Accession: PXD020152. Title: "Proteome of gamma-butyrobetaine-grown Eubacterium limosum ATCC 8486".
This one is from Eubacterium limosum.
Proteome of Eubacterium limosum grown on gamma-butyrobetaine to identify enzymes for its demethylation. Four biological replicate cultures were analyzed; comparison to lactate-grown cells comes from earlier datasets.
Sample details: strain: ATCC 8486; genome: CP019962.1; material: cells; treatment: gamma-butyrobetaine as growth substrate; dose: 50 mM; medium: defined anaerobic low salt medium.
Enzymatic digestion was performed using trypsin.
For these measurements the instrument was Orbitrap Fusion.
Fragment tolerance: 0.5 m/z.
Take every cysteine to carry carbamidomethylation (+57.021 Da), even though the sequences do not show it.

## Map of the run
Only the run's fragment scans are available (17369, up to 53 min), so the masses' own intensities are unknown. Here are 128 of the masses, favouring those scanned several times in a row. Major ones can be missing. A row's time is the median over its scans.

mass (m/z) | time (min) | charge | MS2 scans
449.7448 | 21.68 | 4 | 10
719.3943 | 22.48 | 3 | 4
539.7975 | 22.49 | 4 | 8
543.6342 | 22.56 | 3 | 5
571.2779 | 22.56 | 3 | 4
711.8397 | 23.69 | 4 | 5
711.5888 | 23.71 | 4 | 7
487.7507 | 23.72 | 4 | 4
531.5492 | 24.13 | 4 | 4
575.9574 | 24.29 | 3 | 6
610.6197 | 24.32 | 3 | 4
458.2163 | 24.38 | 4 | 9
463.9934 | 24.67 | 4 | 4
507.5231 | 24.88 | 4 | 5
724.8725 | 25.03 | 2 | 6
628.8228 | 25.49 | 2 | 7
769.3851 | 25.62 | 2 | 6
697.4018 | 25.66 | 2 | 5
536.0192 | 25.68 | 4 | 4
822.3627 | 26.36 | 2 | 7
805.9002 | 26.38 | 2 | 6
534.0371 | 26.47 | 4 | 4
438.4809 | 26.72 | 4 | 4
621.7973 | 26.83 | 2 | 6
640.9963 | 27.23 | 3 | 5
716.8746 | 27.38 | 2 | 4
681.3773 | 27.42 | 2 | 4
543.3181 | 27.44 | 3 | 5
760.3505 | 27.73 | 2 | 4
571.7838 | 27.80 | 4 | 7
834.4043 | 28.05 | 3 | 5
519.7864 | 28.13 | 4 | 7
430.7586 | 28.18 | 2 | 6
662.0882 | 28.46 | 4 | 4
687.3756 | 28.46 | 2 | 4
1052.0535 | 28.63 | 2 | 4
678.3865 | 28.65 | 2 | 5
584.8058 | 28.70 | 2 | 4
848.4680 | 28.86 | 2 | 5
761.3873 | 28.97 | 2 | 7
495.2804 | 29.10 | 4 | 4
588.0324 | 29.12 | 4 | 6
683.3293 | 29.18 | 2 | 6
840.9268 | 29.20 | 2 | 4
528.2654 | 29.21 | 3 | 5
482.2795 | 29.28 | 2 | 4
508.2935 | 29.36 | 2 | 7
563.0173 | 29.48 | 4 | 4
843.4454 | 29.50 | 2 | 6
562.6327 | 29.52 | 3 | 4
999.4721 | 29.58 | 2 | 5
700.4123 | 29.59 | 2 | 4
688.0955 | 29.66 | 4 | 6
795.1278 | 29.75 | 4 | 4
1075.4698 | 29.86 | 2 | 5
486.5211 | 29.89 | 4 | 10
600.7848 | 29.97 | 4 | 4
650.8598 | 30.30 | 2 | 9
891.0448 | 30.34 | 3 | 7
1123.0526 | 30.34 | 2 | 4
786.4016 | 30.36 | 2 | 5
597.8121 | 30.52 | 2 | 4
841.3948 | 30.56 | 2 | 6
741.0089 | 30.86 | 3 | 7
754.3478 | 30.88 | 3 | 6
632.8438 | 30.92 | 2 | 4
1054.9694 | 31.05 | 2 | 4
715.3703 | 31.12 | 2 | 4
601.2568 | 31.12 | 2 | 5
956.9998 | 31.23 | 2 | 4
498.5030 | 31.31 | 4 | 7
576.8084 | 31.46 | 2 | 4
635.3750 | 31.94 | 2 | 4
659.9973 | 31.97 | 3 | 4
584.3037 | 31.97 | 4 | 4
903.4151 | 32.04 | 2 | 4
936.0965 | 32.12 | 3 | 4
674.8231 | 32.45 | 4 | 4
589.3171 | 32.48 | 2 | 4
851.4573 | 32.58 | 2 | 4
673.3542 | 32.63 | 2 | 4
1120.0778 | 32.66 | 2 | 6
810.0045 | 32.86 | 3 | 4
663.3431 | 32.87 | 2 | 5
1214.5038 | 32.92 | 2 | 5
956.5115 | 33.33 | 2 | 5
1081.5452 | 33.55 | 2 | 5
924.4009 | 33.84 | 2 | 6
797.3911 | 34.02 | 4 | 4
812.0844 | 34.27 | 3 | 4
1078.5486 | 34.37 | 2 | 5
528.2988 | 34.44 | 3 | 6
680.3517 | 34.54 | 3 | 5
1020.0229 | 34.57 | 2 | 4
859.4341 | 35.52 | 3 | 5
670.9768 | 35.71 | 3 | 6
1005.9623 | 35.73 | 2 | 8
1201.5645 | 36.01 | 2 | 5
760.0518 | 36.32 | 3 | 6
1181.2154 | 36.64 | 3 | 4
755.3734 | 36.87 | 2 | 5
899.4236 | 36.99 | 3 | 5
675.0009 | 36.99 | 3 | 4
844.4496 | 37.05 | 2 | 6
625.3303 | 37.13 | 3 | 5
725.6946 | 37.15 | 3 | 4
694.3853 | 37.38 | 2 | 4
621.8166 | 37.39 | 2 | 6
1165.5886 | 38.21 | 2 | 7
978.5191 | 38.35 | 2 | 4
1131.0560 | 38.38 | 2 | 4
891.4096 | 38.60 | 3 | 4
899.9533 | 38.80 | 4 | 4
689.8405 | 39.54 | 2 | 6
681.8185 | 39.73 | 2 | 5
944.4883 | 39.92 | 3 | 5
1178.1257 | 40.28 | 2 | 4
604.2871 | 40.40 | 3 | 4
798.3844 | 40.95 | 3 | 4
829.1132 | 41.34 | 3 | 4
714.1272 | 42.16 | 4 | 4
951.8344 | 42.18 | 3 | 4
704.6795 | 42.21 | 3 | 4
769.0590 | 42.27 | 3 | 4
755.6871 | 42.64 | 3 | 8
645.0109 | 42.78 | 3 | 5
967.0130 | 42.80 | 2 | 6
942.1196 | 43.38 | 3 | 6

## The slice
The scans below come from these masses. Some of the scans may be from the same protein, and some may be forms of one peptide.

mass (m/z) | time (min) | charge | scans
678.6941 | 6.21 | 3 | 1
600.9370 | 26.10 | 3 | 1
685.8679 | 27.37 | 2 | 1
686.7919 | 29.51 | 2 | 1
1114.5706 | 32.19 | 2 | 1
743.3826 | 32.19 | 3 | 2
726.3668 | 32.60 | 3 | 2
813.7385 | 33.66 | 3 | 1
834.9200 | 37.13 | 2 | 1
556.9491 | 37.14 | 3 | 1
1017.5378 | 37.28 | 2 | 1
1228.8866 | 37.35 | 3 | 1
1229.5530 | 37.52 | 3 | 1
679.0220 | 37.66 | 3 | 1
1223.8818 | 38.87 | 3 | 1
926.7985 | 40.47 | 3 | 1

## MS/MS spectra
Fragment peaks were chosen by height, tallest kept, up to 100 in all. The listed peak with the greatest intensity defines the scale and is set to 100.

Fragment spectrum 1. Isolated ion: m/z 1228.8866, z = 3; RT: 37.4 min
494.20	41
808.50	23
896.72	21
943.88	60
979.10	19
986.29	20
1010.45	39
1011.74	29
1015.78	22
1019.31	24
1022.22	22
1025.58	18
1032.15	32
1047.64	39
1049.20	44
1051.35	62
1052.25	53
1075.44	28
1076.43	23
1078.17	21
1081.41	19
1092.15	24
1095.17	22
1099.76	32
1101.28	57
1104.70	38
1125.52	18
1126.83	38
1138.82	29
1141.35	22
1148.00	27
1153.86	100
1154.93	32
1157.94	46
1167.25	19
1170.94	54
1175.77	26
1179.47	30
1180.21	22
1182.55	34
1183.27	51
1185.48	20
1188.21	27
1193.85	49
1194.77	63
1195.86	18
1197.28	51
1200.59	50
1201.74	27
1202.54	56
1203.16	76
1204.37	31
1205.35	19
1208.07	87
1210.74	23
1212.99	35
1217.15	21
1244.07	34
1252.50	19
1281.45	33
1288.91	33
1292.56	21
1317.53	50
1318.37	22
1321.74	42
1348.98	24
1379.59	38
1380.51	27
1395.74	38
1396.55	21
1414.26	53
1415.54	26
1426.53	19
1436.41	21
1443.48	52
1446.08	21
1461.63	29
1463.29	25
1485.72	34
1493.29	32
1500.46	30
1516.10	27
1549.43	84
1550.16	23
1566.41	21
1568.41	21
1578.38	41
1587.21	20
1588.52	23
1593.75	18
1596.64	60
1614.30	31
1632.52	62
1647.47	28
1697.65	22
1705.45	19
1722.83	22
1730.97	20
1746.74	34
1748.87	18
Top hit: DMNDIPHDIGTAVNVQSMVFGNM[Oxidation]GDDSGTGVAFTR 85% / DMNDIPHDIGTAVNVQSM[Oxidation]VFGNMGDDSGTGVAFTR 5%
These differ only in where the modification sits.
Source protein: Pyruvate, phosphate dikinase (B2M23_15665, A0AAC9QWD3)
Annotation for the first candidate: 494.20 y4; 808.50 y8; 1010.45 y10; 1019.31 b19++; 1051.35 b9; 1125.52 y11; 1153.86 y22++; 1182.55 y12; 1203.16 y23++; 1252.50 b23++ or a12; 1288.91 y25++; 1317.53 y26++; 1379.59 b13; 1380.51 b13 isotope; 1395.74 b26++; 1426.53 y14-NH3; 1443.48 y14; 1500.46 y15 or y29++; 1587.21 b31-H2O++; 1647.47 y16; 1705.45 b33++; 1746.74 y17

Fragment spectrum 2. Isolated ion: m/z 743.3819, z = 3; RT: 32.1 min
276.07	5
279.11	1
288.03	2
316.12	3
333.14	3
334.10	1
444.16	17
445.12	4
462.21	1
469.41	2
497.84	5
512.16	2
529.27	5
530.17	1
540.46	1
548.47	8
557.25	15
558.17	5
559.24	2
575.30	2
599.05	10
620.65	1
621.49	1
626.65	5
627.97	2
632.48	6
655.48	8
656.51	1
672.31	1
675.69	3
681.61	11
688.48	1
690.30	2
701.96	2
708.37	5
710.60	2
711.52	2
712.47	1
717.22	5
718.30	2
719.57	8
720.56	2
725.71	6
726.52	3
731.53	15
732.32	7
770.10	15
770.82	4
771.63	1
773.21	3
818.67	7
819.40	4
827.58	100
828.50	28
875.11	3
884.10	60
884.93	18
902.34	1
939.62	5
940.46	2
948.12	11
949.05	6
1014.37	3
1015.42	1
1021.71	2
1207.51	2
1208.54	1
Top hit: EGFQIDTQLTTGHLQEVVGR 99%
Source protein: Pyruvate, phosphate dikinase (B2M23_15665, A0AAC9QWD3)
Annotation: 316.12 b3-H2O; 444.16 b4-H2O; 469.41 y8++; 497.84 y9++; 548.47 y10++; 557.25 b5-H2O; 558.17 b5-H2O isotope; 575.30 b5; 599.05 y11++; 632.48 y17+++; 655.48 y12++; 681.61 y18+++; 719.57 y13++; 770.10 y14++; 827.58 y15++; 875.11 y16-H2O++; 884.10 y16++; 948.12 y17++

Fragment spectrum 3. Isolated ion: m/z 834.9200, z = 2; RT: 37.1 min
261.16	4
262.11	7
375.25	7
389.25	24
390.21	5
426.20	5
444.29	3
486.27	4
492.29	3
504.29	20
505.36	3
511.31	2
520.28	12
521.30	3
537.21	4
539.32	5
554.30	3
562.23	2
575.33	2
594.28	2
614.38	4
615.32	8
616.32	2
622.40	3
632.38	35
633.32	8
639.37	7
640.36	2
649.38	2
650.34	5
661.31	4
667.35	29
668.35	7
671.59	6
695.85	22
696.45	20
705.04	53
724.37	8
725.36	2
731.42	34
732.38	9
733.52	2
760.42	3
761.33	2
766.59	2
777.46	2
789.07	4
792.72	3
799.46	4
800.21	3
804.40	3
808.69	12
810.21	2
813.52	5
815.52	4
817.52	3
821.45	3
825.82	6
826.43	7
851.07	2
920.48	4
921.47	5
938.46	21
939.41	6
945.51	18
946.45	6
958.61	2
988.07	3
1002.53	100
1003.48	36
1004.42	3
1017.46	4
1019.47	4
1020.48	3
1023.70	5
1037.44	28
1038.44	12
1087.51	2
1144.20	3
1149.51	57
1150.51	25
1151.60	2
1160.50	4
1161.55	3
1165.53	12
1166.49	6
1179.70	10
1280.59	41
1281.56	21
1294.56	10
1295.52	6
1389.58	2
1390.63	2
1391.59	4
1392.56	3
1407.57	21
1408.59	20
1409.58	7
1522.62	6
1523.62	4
Top hit: FIQMFGDVVQEIDK 99%
Source protein: Pyruvate, phosphate dikinase (B2M23_15665, A0AAC9QWD3)
Annotation: 261.16 b2; 262.11 y2; 375.25 y3; 389.25 b3; 390.21 b3 isotope; 486.27 y4-H2O; 492.29 a4; 504.29 y4; 505.36 y4 isotope; 520.28 b4; 521.30 b4 isotope; 614.38 y5-H2O; 615.32 y5-NH3; 616.32 y5-NH3 isotope; 632.38 y5; 633.32 y5 isotope; 639.37 a5; 649.38 b5-H2O; 650.34 b5-NH3; 667.35 b5; 668.35 b5 isotope; 695.85 y12-H2O++; 705.04 y12++; 724.37 b6; 725.36 b6 isotope; 731.42 y6; 732.38 y6 isotope; 813.52 y7-NH3; 821.45 b7-H2O; 920.48 b8-H2O; 921.47 b8-NH3; 938.46 b8; 939.41 b8 isotope; 945.51 y8; 946.45 y8 isotope; 1002.53 y9; 1003.48 y9 isotope; 1019.47 b9-H2O; 1037.44 b9; 1038.44 b9 isotope; 1149.51 y10; 1150.51 y10 isotope; 1165.53 b10; 1166.49 b10 isotope; 1280.59 y11; 1281.56 y11 isotope; 1294.56 b11; 1295.52 b11 isotope; 1389.58 b12-H2O; 1407.57 b12; 1408.59 b12 isotope

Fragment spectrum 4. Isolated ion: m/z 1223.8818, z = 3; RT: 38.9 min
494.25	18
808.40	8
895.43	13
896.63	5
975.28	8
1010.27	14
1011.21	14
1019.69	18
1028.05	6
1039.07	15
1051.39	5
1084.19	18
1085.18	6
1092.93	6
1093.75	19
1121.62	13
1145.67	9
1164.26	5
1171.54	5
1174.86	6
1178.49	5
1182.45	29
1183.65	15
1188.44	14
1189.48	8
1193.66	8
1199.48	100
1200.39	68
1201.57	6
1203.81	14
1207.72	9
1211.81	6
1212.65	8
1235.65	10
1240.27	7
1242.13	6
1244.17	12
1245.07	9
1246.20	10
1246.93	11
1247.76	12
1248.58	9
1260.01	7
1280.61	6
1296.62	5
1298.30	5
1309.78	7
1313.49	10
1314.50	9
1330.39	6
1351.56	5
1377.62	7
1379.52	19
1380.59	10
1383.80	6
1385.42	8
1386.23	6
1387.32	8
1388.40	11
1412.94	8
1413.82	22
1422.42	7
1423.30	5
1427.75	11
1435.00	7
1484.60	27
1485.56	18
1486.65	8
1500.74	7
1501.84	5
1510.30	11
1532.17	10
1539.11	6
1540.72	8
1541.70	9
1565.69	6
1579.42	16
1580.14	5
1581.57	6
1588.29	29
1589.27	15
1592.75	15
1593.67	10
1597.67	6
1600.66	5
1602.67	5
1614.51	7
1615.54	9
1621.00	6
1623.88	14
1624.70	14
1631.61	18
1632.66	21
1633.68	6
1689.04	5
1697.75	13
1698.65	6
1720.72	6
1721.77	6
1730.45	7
Top hit: DMNDIPHDIGTAVNVQSMVFGNMGDDSGTGVAFTR isolated at M+1 35% / DMNDIPHDIGTAVNVQSMVFGN[Deamidated]MGDDSGTGVAFTR 20% / DMNDIPHDIGTAVN[Deamidated]VQSMVFGNMGDDSGTGVAFTR 15% / DMN[Deamidated]DIPHDIGTAVNVQSMVFGNMGDDSGTGVAFTR 10%
Source protein: Pyruvate, phosphate dikinase (B2M23_15665, A0AAC9QWD3), if the peptide is right
Annotation for the first candidate: 494.25 y4; 808.40 y8; 895.43 y9; 896.63 y9 isotope; 1010.27 y10 or b19-H2O++; 1019.69 b19++; 1039.07 y20++; 1051.39 b9; 1092.93 b20++; 1121.62 b21++; 1145.67 y22++; 1178.49 b22++; 1182.45 y12; 1183.65 y12 isotope; 1244.17 b23++; 1280.61 b12; 1313.49 y13; 1314.50 y13 isotope; 1351.56 a13; 1379.52 b13; 1380.59 b13 isotope; 1484.60 y15; 1485.56 y15 isotope; 1510.30 b29++; 1540.72 y30++; 1588.29 b31++ or y31-H2O++; 1592.75 b15; 1593.67 b15 isotope; 1623.88 b32++; 1631.61 y16; 1632.66 y16 isotope; 1720.72 b16; 1721.77 b16 isotope

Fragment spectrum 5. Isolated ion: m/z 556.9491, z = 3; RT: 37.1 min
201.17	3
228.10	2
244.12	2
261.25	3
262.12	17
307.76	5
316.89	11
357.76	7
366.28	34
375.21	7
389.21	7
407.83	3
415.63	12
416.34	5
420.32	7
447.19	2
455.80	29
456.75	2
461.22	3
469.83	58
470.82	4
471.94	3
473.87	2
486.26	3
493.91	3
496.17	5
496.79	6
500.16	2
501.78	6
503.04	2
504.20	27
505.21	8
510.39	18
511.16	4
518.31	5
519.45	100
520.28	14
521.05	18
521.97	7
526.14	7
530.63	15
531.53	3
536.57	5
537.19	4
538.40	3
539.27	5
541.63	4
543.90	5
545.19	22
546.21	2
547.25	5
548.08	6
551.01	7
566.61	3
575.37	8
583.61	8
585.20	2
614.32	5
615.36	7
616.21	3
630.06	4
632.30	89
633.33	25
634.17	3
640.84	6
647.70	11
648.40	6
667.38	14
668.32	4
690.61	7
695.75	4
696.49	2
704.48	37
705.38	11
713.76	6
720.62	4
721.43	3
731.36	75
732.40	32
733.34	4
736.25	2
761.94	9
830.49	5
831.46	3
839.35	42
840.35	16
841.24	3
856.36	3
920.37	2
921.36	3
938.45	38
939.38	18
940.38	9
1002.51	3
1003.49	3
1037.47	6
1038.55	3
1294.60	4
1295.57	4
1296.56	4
The same neutral mass as scan 3, in a different charge state and at about the same time. Recurring here: scan 3's b9, b11, y2, y3, y4, y5, y6 and y9.
Top hit: FIQMFGDVVQEIDK 99%
Source protein: Pyruvate, phosphate dikinase (B2M23_15665, A0AAC9QWD3)
Annotation: 262.12 y2; 316.89 y5++; 366.28 y6++; 375.21 y3; 389.21 b3; 415.63 y7++; 469.83 b8++; 486.26 y4-H2O; 501.78 y9++; 504.20 y4; 505.21 y4 isotope; 510.39 b9-H2O++; 519.45 b9++; 575.37 y10++; 583.61 b10++; 614.32 y5-H2O; 632.30 y5; 633.33 y5 isotope; 640.84 y11++; 647.70 b11++; 667.38 b5; 668.32 b5 isotope; 704.48 b12++; 731.36 y6; 732.40 y6 isotope; 830.49 y7; 831.46 y7 isotope; 839.35 b7; 840.35 b7 isotope; 920.37 b8-H2O; 938.45 b8; 939.38 b8 isotope; 1002.51 y9; 1037.47 b9; 1038.55 b9 isotope; 1294.60 b11; 1295.57 b11 isotope

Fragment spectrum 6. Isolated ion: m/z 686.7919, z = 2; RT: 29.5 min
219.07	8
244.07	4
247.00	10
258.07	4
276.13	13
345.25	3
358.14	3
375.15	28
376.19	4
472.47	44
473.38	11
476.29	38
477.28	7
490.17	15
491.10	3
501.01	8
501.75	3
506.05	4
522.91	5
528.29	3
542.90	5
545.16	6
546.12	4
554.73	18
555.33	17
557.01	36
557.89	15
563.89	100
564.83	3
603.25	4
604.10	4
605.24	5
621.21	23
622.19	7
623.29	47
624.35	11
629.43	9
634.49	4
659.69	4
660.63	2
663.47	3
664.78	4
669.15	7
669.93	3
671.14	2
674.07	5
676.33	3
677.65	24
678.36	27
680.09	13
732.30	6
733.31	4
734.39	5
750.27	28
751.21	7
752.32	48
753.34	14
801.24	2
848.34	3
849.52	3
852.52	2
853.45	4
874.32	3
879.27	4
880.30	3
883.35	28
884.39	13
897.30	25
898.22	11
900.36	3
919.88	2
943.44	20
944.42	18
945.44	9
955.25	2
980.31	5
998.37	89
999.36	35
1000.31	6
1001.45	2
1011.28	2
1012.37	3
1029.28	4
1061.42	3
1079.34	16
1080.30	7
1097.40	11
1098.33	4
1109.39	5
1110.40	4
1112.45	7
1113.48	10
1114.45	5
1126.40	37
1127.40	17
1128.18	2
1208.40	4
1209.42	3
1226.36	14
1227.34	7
Top hit: DMQDMEFTVEK 99%
Source protein: Pyruvate, phosphate dikinase (B2M23_15665, A0AAC9QWD3)
Annotation: 219.07 a2; 247.00 b2; 276.13 y2; 375.15 b3 or y3; 476.29 y4; 477.28 y4 isotope; 490.17 b4; 491.10 b4 isotope; 554.73 y9-H2O++; 563.89 y9++; 603.25 b5-H2O; 604.10 b5-NH3; 605.24 y5-H2O; 621.21 b5; 622.19 b5 isotope; 623.29 y5; 624.35 y5 isotope; 629.43 y10++; 677.65 precursor-H2O++; 732.30 b6-H2O; 734.39 y6-H2O; 750.27 b6; 751.21 b6 isotope; 752.32 y6; 753.34 y6 isotope; 879.27 b7-H2O; 883.35 y7; 884.39 y7 isotope; 897.30 b7; 898.22 b7 isotope; 980.31 b8-H2O; 998.37 y8 or b8; 1079.34 b9-H2O; 1097.40 b9; 1098.33 b9 isotope; 1126.40 y9; 1127.40 y9 isotope; 1208.40 b10-H2O; 1226.36 b10; 1227.34 b10 isotope

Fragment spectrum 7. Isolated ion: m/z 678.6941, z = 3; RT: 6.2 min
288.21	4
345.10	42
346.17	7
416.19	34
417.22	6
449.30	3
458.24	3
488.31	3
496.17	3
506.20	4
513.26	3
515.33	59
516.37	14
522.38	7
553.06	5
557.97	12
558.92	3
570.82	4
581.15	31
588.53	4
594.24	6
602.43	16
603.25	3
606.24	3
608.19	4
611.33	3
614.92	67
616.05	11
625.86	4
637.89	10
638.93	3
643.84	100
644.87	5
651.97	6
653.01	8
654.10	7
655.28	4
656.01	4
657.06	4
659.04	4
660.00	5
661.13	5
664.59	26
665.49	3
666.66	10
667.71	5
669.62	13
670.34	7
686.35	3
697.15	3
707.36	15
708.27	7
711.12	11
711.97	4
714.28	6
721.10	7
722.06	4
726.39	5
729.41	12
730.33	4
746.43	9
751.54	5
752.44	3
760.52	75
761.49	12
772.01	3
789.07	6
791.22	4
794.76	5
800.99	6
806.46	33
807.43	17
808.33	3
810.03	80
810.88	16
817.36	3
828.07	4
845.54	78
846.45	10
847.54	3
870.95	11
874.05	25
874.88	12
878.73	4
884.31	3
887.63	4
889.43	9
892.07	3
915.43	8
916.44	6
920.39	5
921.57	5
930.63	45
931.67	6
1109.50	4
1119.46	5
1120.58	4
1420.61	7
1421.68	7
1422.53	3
Top hit: LFGEFLVNAQGEDVVAGIR 99%
Source protein: Pyruvate, phosphate dikinase (B2M23_15665, A0AAC9QWD3)
Annotation: 288.21 y2; 345.10 y3; 416.19 y4; 417.22 y4 isotope; 458.24 y9++; 515.33 y5; 516.37 y5 isotope; 522.38 y10++; 557.97 y11++; 594.24 b5; 614.92 y12++; 664.59 y13++; 707.36 b6; 708.27 b6 isotope; 711.12 b13++; 729.41 y7; 730.33 y7 isotope; 760.52 b14++; 806.46 b7; 807.43 b7 isotope; 810.03 b15++; 845.54 b16++; 874.05 b17++; 887.63 y17++; 915.43 y9; 920.39 b8; 930.63 b18++; 1420.61 b13; 1421.68 b13 isotope

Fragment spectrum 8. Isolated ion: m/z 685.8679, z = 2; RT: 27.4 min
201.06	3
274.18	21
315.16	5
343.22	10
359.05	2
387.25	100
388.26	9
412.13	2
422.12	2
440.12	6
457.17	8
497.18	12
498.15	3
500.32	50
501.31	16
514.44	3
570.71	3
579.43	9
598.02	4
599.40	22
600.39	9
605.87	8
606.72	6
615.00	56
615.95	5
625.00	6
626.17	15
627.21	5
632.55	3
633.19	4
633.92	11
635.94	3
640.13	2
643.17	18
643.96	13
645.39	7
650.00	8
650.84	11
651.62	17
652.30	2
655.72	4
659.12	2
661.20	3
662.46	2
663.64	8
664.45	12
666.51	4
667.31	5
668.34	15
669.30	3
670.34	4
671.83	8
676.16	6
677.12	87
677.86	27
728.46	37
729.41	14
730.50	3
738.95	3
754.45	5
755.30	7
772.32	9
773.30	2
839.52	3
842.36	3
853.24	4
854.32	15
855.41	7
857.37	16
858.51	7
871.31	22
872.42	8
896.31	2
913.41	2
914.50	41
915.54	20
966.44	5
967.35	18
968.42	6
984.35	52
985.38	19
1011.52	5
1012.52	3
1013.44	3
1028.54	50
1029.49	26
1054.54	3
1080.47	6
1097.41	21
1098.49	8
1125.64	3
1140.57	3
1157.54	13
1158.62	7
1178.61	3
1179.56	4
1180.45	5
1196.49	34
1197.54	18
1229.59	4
Top hit: AAAENGEEVILVR 99%
Source protein: Pyruvate, phosphate dikinase (B2M23_15665, A0AAC9QWD3)
Annotation: 274.18 y2; 315.16 a4; 343.22 b4; 387.25 y3; 388.26 y3 isotope; 440.12 b5-NH3; 457.17 b5; 497.18 b6-NH3; 498.15 b6-NH3 isotope; 500.32 y4; 501.31 y4 isotope; 579.43 y10++; 599.40 y5; 600.39 y5 isotope; 615.00 y11++; 626.17 b7-NH3; 627.21 b7-NH3 isotope; 643.17 b7; 650.84 y12++; 677.12 precursor-H2O++; 728.46 y6; 729.41 y6 isotope; 755.30 b8-NH3; 772.32 b8; 773.30 b8 isotope; 839.52 y7-H2O; 853.24 b9-H2O; 854.32 b9-NH3; 855.41 b9-NH3 isotope; 857.37 y7; 858.51 y7 isotope; 871.31 b9; 872.42 b9 isotope; 914.50 y8; 915.54 y8 isotope; 966.44 b10-H2O; 967.35 b10-NH3; 968.42 b10-NH3 isotope; 984.35 b10; 985.38 b10 isotope; 1011.52 y9-NH3; 1012.52 y9-NH3 isotope; 1028.54 y9; 1029.49 y9 isotope; 1080.47 b11-NH3; 1097.41 b11; 1098.49 b11 isotope; 1140.57 y10-NH3; 1157.54 y10; 1158.62 y10 isotope; 1178.61 b12-H2O; 1179.56 b12-NH3; 1196.49 b12; 1197.54 b12 isotope

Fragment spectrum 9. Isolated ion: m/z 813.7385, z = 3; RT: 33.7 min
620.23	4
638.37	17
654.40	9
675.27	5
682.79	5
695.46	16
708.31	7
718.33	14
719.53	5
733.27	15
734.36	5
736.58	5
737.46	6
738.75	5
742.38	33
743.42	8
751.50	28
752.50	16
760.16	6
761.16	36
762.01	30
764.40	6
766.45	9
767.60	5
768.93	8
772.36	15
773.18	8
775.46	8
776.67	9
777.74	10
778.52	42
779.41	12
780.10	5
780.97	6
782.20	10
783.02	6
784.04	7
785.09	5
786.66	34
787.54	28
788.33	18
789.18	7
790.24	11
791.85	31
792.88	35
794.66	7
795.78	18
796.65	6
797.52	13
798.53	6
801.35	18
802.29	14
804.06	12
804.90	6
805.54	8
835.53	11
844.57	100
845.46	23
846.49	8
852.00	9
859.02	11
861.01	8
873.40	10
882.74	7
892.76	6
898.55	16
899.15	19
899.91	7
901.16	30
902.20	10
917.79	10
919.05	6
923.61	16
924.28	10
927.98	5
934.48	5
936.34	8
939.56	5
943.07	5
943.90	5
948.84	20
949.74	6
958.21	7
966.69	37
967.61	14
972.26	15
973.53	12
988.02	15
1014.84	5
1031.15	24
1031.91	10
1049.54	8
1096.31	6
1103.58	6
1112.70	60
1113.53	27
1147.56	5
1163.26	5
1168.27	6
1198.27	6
Top hit: LTYEMIGQINSHM[Oxidation]SVLEDITK isolated at M+1 98%
Source protein: Pyruvate, phosphate dikinase (B2M23_15665, A0AAC9QWD3)
Annotation: 638.37 b5 or y11++; 695.46 y12++; 718.33 y6; 742.38 y19+++; 751.50 b6; 752.50 b6 isotope; 844.57 y15++; 901.16 y16++; 917.79 b16++; 936.34 b8; 966.69 y17++; 1049.54 b9; 1112.70 y19++

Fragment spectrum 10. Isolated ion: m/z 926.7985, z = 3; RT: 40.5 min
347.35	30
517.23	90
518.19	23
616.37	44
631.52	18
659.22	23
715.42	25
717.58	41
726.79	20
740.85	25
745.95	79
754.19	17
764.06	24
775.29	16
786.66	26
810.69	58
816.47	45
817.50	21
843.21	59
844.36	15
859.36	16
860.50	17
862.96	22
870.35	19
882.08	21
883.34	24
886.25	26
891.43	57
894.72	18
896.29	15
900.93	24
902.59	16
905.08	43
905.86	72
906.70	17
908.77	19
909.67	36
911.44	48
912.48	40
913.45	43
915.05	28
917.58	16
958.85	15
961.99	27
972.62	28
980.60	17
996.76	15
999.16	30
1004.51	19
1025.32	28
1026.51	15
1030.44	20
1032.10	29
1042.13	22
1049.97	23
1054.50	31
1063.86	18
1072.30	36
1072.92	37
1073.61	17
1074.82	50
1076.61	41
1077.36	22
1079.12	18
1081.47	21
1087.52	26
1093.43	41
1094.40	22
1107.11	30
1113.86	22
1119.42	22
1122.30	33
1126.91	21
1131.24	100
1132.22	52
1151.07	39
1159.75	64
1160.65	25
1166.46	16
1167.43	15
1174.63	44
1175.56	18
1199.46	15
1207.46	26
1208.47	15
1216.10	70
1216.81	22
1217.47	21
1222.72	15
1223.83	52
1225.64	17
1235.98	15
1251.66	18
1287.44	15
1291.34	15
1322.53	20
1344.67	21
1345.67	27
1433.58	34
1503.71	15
Top hit: ISMPGM[Oxidation]MDTILNLGLNDETVVGLAEK isolated at M+1 80% / ISM[Oxidation]PGMMDTILNLGLNDETVVGLAEK isolated at M+1 10% / ISMPGMM[Oxidation]DTILNLGLNDETVVGLAEK isolated at M+1 5%
These differ only in where the modification sits.
Source protein: Pyruvate, phosphate dikinase (B2M23_15665, A0AAC9QWD3)
Annotation for the first candidate: 347.35 y3; 517.23 y5; 518.19 y5 isotope; 616.37 y6; 715.42 y7; 717.58 b13++; 745.95 b14++; 786.66 y15++; 816.47 y8; 817.50 y8 isotope; 843.21 y16++; 859.36 b16++; 972.62 b18-H2O++; 1032.10 b19++; 1081.47 b20++; 1093.43 b10; 1094.40 b10 isotope; 1131.24 b21++; 1159.75 b22++; 1174.63 y11; 1175.56 y11 isotope; 1216.10 b23++; 1223.83 y23++; 1251.66 b24++; 1344.67 y13; 1433.58 b13

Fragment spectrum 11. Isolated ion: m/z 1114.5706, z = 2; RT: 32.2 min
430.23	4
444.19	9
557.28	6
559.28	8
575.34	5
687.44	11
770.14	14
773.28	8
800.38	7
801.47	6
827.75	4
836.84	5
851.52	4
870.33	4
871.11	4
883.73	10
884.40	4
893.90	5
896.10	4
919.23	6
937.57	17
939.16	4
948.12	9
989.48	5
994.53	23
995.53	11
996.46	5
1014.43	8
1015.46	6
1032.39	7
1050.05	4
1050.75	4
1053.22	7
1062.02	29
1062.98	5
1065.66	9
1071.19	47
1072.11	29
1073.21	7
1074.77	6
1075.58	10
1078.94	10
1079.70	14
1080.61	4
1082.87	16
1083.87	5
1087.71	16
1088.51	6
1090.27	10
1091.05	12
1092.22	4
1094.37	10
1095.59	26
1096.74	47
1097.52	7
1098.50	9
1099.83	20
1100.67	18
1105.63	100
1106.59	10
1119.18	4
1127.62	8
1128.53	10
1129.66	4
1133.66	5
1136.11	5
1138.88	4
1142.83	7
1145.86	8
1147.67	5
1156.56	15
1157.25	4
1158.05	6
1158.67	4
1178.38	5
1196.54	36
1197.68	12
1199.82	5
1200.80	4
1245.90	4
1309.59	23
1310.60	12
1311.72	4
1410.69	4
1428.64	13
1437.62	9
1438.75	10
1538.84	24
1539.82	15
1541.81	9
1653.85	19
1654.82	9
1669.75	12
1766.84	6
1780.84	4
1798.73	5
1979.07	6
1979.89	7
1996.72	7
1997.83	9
Same neutral mass as scan 2, in a different charge state and at about the same time. Recurring here: that scan's b5, y14++ and y17++.
Top hit: EGFQIDTQLTTGHLQEVVGR 99%
Source protein: Pyruvate, phosphate dikinase (B2M23_15665, A0AAC9QWD3)
Annotation: 430.23 y4; 444.19 b4-H2O; 557.28 b5-H2O; 559.28 y5; 575.34 b5; 687.44 y6; 770.14 y14++; 773.28 b7-H2O; 800.38 y7; 937.57 y8; 948.12 y17++; 994.53 y9; 995.53 y9 isotope; 1014.43 b9-H2O; 1032.39 b9; 1050.05 y19++; 1095.59 y10; 1105.63 precursor-H2O++; 1133.66 b10; 1196.54 y11; 1197.68 y11 isotope; 1309.59 y12; 1310.60 y12 isotope; 1410.69 b13-H2O; 1428.64 b13; 1437.62 y13; 1438.75 y13 isotope; 1538.84 y14; 1539.82 y14 isotope; 1541.81 b14; 1653.85 y15; 1654.82 y15 isotope; 1669.75 b15; 1766.84 y16; 1780.84 b16-H2O; 1798.73 b16; 1979.07 b18-H2O

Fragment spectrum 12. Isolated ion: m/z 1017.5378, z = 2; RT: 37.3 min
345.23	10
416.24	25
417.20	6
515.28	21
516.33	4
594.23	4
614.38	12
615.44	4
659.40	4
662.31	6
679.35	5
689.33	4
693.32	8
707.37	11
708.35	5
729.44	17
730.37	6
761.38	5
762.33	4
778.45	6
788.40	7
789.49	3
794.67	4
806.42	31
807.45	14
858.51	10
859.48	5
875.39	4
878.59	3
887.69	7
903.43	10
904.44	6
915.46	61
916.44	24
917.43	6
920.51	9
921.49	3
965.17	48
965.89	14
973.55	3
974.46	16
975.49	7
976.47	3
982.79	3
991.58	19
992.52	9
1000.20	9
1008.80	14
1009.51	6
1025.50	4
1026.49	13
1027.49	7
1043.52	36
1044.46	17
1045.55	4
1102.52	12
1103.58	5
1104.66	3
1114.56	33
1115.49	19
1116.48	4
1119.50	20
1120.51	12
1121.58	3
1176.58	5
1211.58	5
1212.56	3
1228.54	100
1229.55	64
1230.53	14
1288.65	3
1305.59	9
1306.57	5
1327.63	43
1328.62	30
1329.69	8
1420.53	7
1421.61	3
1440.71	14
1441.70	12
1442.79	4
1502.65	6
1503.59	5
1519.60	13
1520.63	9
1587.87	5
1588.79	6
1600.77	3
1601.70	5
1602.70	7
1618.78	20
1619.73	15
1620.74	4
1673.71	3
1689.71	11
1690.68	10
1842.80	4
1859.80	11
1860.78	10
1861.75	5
The same neutral mass as scan 7, at another charge, but 31 min later. The peaks in common include scan 7's b7, b8, b13, y3, y4, y5, y7 and y9.
Top hit: LFGEFLVNAQGEDVVAGIR 99%
Source protein: Pyruvate, phosphate dikinase (B2M23_15665, A0AAC9QWD3)
Annotation: 345.23 y3; 416.24 y4; 417.20 y4 isotope; 515.28 y5; 516.33 y5 isotope; 594.23 b5; 614.38 y6; 615.44 y6 isotope; 679.35 a6; 689.33 b6-H2O; 707.37 b6; 708.35 b6 isotope; 729.44 y7; 730.37 y7 isotope; 778.45 a7; 788.40 b7-H2O; 789.49 b7-H2O isotope; 806.42 b7; 807.45 b7 isotope; 858.51 y8; 859.48 y8 isotope; 903.43 b8-NH3; 904.44 b8-NH3 isotope; 915.46 y9; 916.44 y9 isotope; 920.51 b8; 921.49 b8 isotope; 973.55 b9-H2O; 974.46 b9-NH3; 975.49 b9-NH3 isotope; 991.58 b9; 992.52 b9 isotope; 1008.80 precursor-H2O++; 1025.50 y10-H2O; 1026.49 y10-NH3; 1027.49 y10-NH3 isotope; 1043.52 y10; 1044.46 y10 isotope; 1102.52 b10-NH3; 1103.58 b10-NH3 isotope; 1114.56 y11; 1115.49 y11 isotope; 1119.50 b10; 1120.51 b10 isotope; 1176.58 b11; 1211.58 y12-NH3; 1212.56 y12-NH3 isotope; 1228.54 y12; 1229.55 y12 isotope; 1288.65 b12-NH3; 1305.59 b12; 1306.57 b12 isotope; 1327.63 y13; 1328.62 y13 isotope; 1420.53 b13; 1421.61 b13 isotope; 1440.71 y14; 1441.70 y14 isotope; 1502.65 b14-NH3; 1503.59 b14-NH3 isotope; 1519.60 b14; 1520.63 b14 isotope; 1587.87 y15; 1588.79 y15 isotope; 1600.77 b15-H2O; 1601.70 b15-NH3; 1602.70 b15-NH3 isotope; 1618.78 b15; 1619.73 b15 isotope; 1689.71 b16; 1690.68 b16 isotope; 1842.80 b18-NH3; 1859.80 b18; 1860.78 b18 isotope

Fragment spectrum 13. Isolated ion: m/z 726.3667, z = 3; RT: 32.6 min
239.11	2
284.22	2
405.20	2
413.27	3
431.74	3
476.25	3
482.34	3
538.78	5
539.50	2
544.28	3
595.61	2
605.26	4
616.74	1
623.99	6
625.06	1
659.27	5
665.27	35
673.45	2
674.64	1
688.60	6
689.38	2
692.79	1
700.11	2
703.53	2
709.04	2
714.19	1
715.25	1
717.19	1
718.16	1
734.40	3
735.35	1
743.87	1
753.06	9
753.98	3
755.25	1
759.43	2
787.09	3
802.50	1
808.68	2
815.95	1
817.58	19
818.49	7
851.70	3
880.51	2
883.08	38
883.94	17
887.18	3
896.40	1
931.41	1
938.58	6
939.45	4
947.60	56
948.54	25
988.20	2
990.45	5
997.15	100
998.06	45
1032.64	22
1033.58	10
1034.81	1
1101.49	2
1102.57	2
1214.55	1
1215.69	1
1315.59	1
Top hit: IAVEMEEEGLITKEEAVMR 99%
Source protein: Pyruvate, phosphate dikinase (B2M23_15665, A0AAC9QWD3)
Annotation: 284.22 b3; 413.27 b4; 431.74 y7++; 476.25 y4; 482.34 y8++; 538.78 y9++; 544.28 b5; 595.61 y10++; 605.26 y5; 623.99 y11++; 665.27 y17+++; 688.60 y12++; 734.40 y6; 735.35 y6 isotope; 753.06 y13++; 787.09 b14++; 817.58 y14++; 851.70 b15++; 883.08 y15++; 887.18 b16++; 938.58 y16-H2O++; 947.60 y16++; 997.15 y17++; 1032.64 y18++; 1101.49 b10; 1102.57 b10 isotope

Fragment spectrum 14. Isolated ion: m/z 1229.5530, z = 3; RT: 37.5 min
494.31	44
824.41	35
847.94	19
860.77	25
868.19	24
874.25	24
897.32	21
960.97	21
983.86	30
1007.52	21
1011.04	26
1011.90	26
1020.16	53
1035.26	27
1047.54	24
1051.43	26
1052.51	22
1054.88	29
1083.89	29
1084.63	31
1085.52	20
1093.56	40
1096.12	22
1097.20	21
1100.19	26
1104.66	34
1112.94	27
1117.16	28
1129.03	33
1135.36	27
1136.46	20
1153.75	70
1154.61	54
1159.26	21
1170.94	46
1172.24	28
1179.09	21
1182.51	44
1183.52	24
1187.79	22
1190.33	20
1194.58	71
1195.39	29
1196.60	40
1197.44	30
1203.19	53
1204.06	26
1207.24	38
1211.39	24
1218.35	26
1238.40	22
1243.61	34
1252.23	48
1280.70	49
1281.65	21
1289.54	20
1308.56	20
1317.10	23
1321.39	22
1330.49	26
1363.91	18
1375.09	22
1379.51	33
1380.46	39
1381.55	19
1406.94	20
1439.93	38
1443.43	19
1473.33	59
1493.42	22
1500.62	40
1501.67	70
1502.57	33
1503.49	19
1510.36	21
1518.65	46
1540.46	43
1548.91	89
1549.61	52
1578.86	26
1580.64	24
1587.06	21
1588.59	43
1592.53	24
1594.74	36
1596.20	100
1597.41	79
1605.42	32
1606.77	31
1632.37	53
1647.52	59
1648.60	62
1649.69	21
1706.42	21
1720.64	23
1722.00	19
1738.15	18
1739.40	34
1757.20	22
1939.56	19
Top hit: DMNDIPHDIGTAVNVQSMVFGNM[Oxidation]GDDSGTGVAFTR isolated at M+2 85%
Source protein: Pyruvate, phosphate dikinase (B2M23_15665, A0AAC9QWD3)
Annotation: 494.31 y4; 824.41 y16++; 874.25 y17++; 960.97 b18-H2O++; 1051.43 b9; 1052.51 b9 isotope; 1153.75 y22++; 1182.51 y12; 1183.52 y12 isotope; 1203.19 y23++; 1238.40 y24++; 1252.23 b23++; 1280.70 b24++ or b12; 1289.54 y25++; 1379.51 b13; 1443.43 y14; 1500.62 y15; 1548.91 y30++; 1592.53 b15; 1596.20 b31++; 1605.42 y31++; 1647.52 y16; 1648.60 y16 isotope; 1720.64 b16

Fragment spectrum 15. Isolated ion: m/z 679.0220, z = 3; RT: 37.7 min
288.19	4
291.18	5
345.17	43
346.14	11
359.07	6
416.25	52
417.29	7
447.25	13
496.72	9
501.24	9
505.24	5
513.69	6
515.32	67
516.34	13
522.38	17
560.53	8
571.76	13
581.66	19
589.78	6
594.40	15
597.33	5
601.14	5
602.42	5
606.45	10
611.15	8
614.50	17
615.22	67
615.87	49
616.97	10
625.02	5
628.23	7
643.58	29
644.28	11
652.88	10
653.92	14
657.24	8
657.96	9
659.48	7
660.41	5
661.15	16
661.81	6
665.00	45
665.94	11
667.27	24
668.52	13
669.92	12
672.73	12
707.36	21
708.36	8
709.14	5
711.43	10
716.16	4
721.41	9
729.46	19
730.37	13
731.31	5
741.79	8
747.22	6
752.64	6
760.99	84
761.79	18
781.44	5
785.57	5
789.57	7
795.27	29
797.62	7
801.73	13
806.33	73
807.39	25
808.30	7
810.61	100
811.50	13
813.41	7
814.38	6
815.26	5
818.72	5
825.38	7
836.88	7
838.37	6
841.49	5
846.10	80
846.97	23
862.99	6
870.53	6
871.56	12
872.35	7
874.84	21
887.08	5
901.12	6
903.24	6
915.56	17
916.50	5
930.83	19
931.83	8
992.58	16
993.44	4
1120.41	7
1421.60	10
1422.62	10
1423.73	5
Against scan 12, this peptide measures about 0.98 Da heavier. Shared peaks include that scan's b6, b7, y3, y4, y5, y6, y7 and y9.
Top hit: LFGEFLVN[Deamidated]AQGEDVVAGIR 95%
Source protein: Pyruvate, phosphate dikinase (B2M23_15665, A0AAC9QWD3)
Annotation: 288.19 y2; 345.17 y3; 416.25 y4; 417.29 y4 isotope; 447.25 b4; 496.72 b9++; 515.32 y5; 516.34 y5 isotope; 522.38 y10++; 594.40 b5; 597.33 y6-NH3; 606.45 y12-H2O++; 614.50 y6; 615.22 y12++; 653.92 b12++; 665.00 y13++; 707.36 b6; 708.36 b6 isotope; 711.43 b13++ or y7-H2O; 721.41 y14++; 729.46 y7; 760.99 b14++; 795.27 y15++; 806.33 b7; 807.39 b7 isotope; 810.61 b15++; 836.88 b16-H2O++; 841.49 y8-NH3; 846.10 b16++; 915.56 y9; 916.50 y9 isotope; 930.83 b18++; 992.58 b9; 993.44 b9 isotope; 1120.41 b10; 1421.60 b13; 1422.62 b13 isotope

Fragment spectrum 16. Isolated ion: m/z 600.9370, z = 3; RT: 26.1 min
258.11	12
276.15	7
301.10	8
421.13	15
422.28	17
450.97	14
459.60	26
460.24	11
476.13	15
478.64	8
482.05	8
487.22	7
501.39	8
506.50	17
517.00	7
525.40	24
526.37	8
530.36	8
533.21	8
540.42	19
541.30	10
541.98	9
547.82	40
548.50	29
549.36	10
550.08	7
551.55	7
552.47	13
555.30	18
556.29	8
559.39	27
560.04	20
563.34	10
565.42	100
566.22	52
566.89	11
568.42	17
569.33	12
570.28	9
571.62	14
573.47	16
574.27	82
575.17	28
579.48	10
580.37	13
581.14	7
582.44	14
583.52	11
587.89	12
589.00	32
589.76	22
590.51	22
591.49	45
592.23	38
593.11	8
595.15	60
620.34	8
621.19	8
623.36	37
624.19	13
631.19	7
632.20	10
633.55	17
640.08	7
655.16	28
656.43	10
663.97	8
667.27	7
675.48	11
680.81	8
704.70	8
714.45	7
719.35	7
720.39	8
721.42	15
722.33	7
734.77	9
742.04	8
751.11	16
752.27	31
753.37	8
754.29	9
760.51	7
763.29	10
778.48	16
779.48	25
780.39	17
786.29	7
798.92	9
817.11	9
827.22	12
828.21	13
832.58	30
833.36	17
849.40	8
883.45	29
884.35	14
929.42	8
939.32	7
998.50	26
Against scan 6, this peptide measures about 428.22 Da heavier. Shared peaks include scan 6's y2, y5, y6 and y7.
Top hit: HYKDMQDMEFTVEK 99%
Source protein: Pyruvate, phosphate dikinase (B2M23_15665, A0AAC9QWD3)
Annotation: 276.15 y2; 301.10 b2; 525.40 b8++; 595.15 precursor-H2O+++; 620.34 y10-H2O++; 623.36 y5; 624.19 y5 isotope; 751.11 y12++; 752.27 y6; 753.37 y6 isotope; 763.29 b12++; 786.29 b6-NH3; 828.21 b13++; 832.58 y13++; 883.45 y7; 884.35 y7 isotope; 998.50 y8

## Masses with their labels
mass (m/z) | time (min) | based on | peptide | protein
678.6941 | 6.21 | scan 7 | LFGEFLVNAQGEDVVAGIR | Pyruvate, phosphate dikinase (A0AAC9QWD3)
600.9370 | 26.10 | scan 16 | HYKDMQDMEFTVEK | Pyruvate, phosphate dikinase (A0AAC9QWD3)
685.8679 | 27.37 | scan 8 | AAAENGEEVILVR | Pyruvate, phosphate dikinase (A0AAC9QWD3)
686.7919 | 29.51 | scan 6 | DMQDMEFTVEK | Pyruvate, phosphate dikinase (A0AAC9QWD3)
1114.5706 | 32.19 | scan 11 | EGFQIDTQLTTGHLQEVVGR | Pyruvate, phosphate dikinase (A0AAC9QWD3)
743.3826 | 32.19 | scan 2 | EGFQIDTQLTTGHLQEVVGR | Pyruvate, phosphate dikinase (A0AAC9QWD3)
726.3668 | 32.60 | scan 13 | IAVEMEEEGLITKEEAVMR | Pyruvate, phosphate dikinase (A0AAC9QWD3)
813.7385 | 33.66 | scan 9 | LTYEMIGQINSHM[Oxidation]SVLEDITK isolated at M+1 | Pyruvate, phosphate dikinase (A0AAC9QWD3)
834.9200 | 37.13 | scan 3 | FIQMFGDVVQEIDK | Pyruvate, phosphate dikinase (A0AAC9QWD3)
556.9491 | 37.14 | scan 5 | FIQMFGDVVQEIDK | Pyruvate, phosphate dikinase (A0AAC9QWD3)
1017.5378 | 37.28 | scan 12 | LFGEFLVNAQGEDVVAGIR | Pyruvate, phosphate dikinase (A0AAC9QWD3)
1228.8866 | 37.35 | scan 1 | DMNDIPHDIGTAVNVQSMVFGNM[Oxidation]GDDSGTGVAFTR (site uncertain) | Pyruvate, phosphate dikinase (A0AAC9QWD3)
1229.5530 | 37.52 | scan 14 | DMNDIPHDIGTAVNVQSMVFGNM[Oxidation]GDDSGTGVAFTR isolated at M+2 | Pyruvate, phosphate dikinase (A0AAC9QWD3)
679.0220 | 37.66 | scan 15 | LFGEFLVN[Deamidated]AQGEDVVAGIR | Pyruvate, phosphate dikinase (A0AAC9QWD3)
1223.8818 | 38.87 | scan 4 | DMNDIPHDIGTAVNVQSMVFGNMGDDSGTGVAFTR isolated at M+1 (only a guess) | Pyruvate, phosphate dikinase (A0AAC9QWD3), if the peptide is right
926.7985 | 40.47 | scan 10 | ISMPGM[Oxidation]MDTILNLGLNDETVVGLAEK isolated at M+1 (site uncertain) | Pyruvate, phosphate dikinase (A0AAC9QWD3)

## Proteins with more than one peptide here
- Scans 1, 2, 3, 5, 6, 7, 8, 9, 10, 11, 12, 13, 14, 15 and 16: 10 peptides of Pyruvate, phosphate dikinase (B2M23_15665, A0AAC9QWD3). These scans cover residues 57-77, 97-122, 136-149, 163-182, 224-258, 267-285, 314-327, 348-366 and 415-427 of its 875 residues. Scan 4 may belong here too.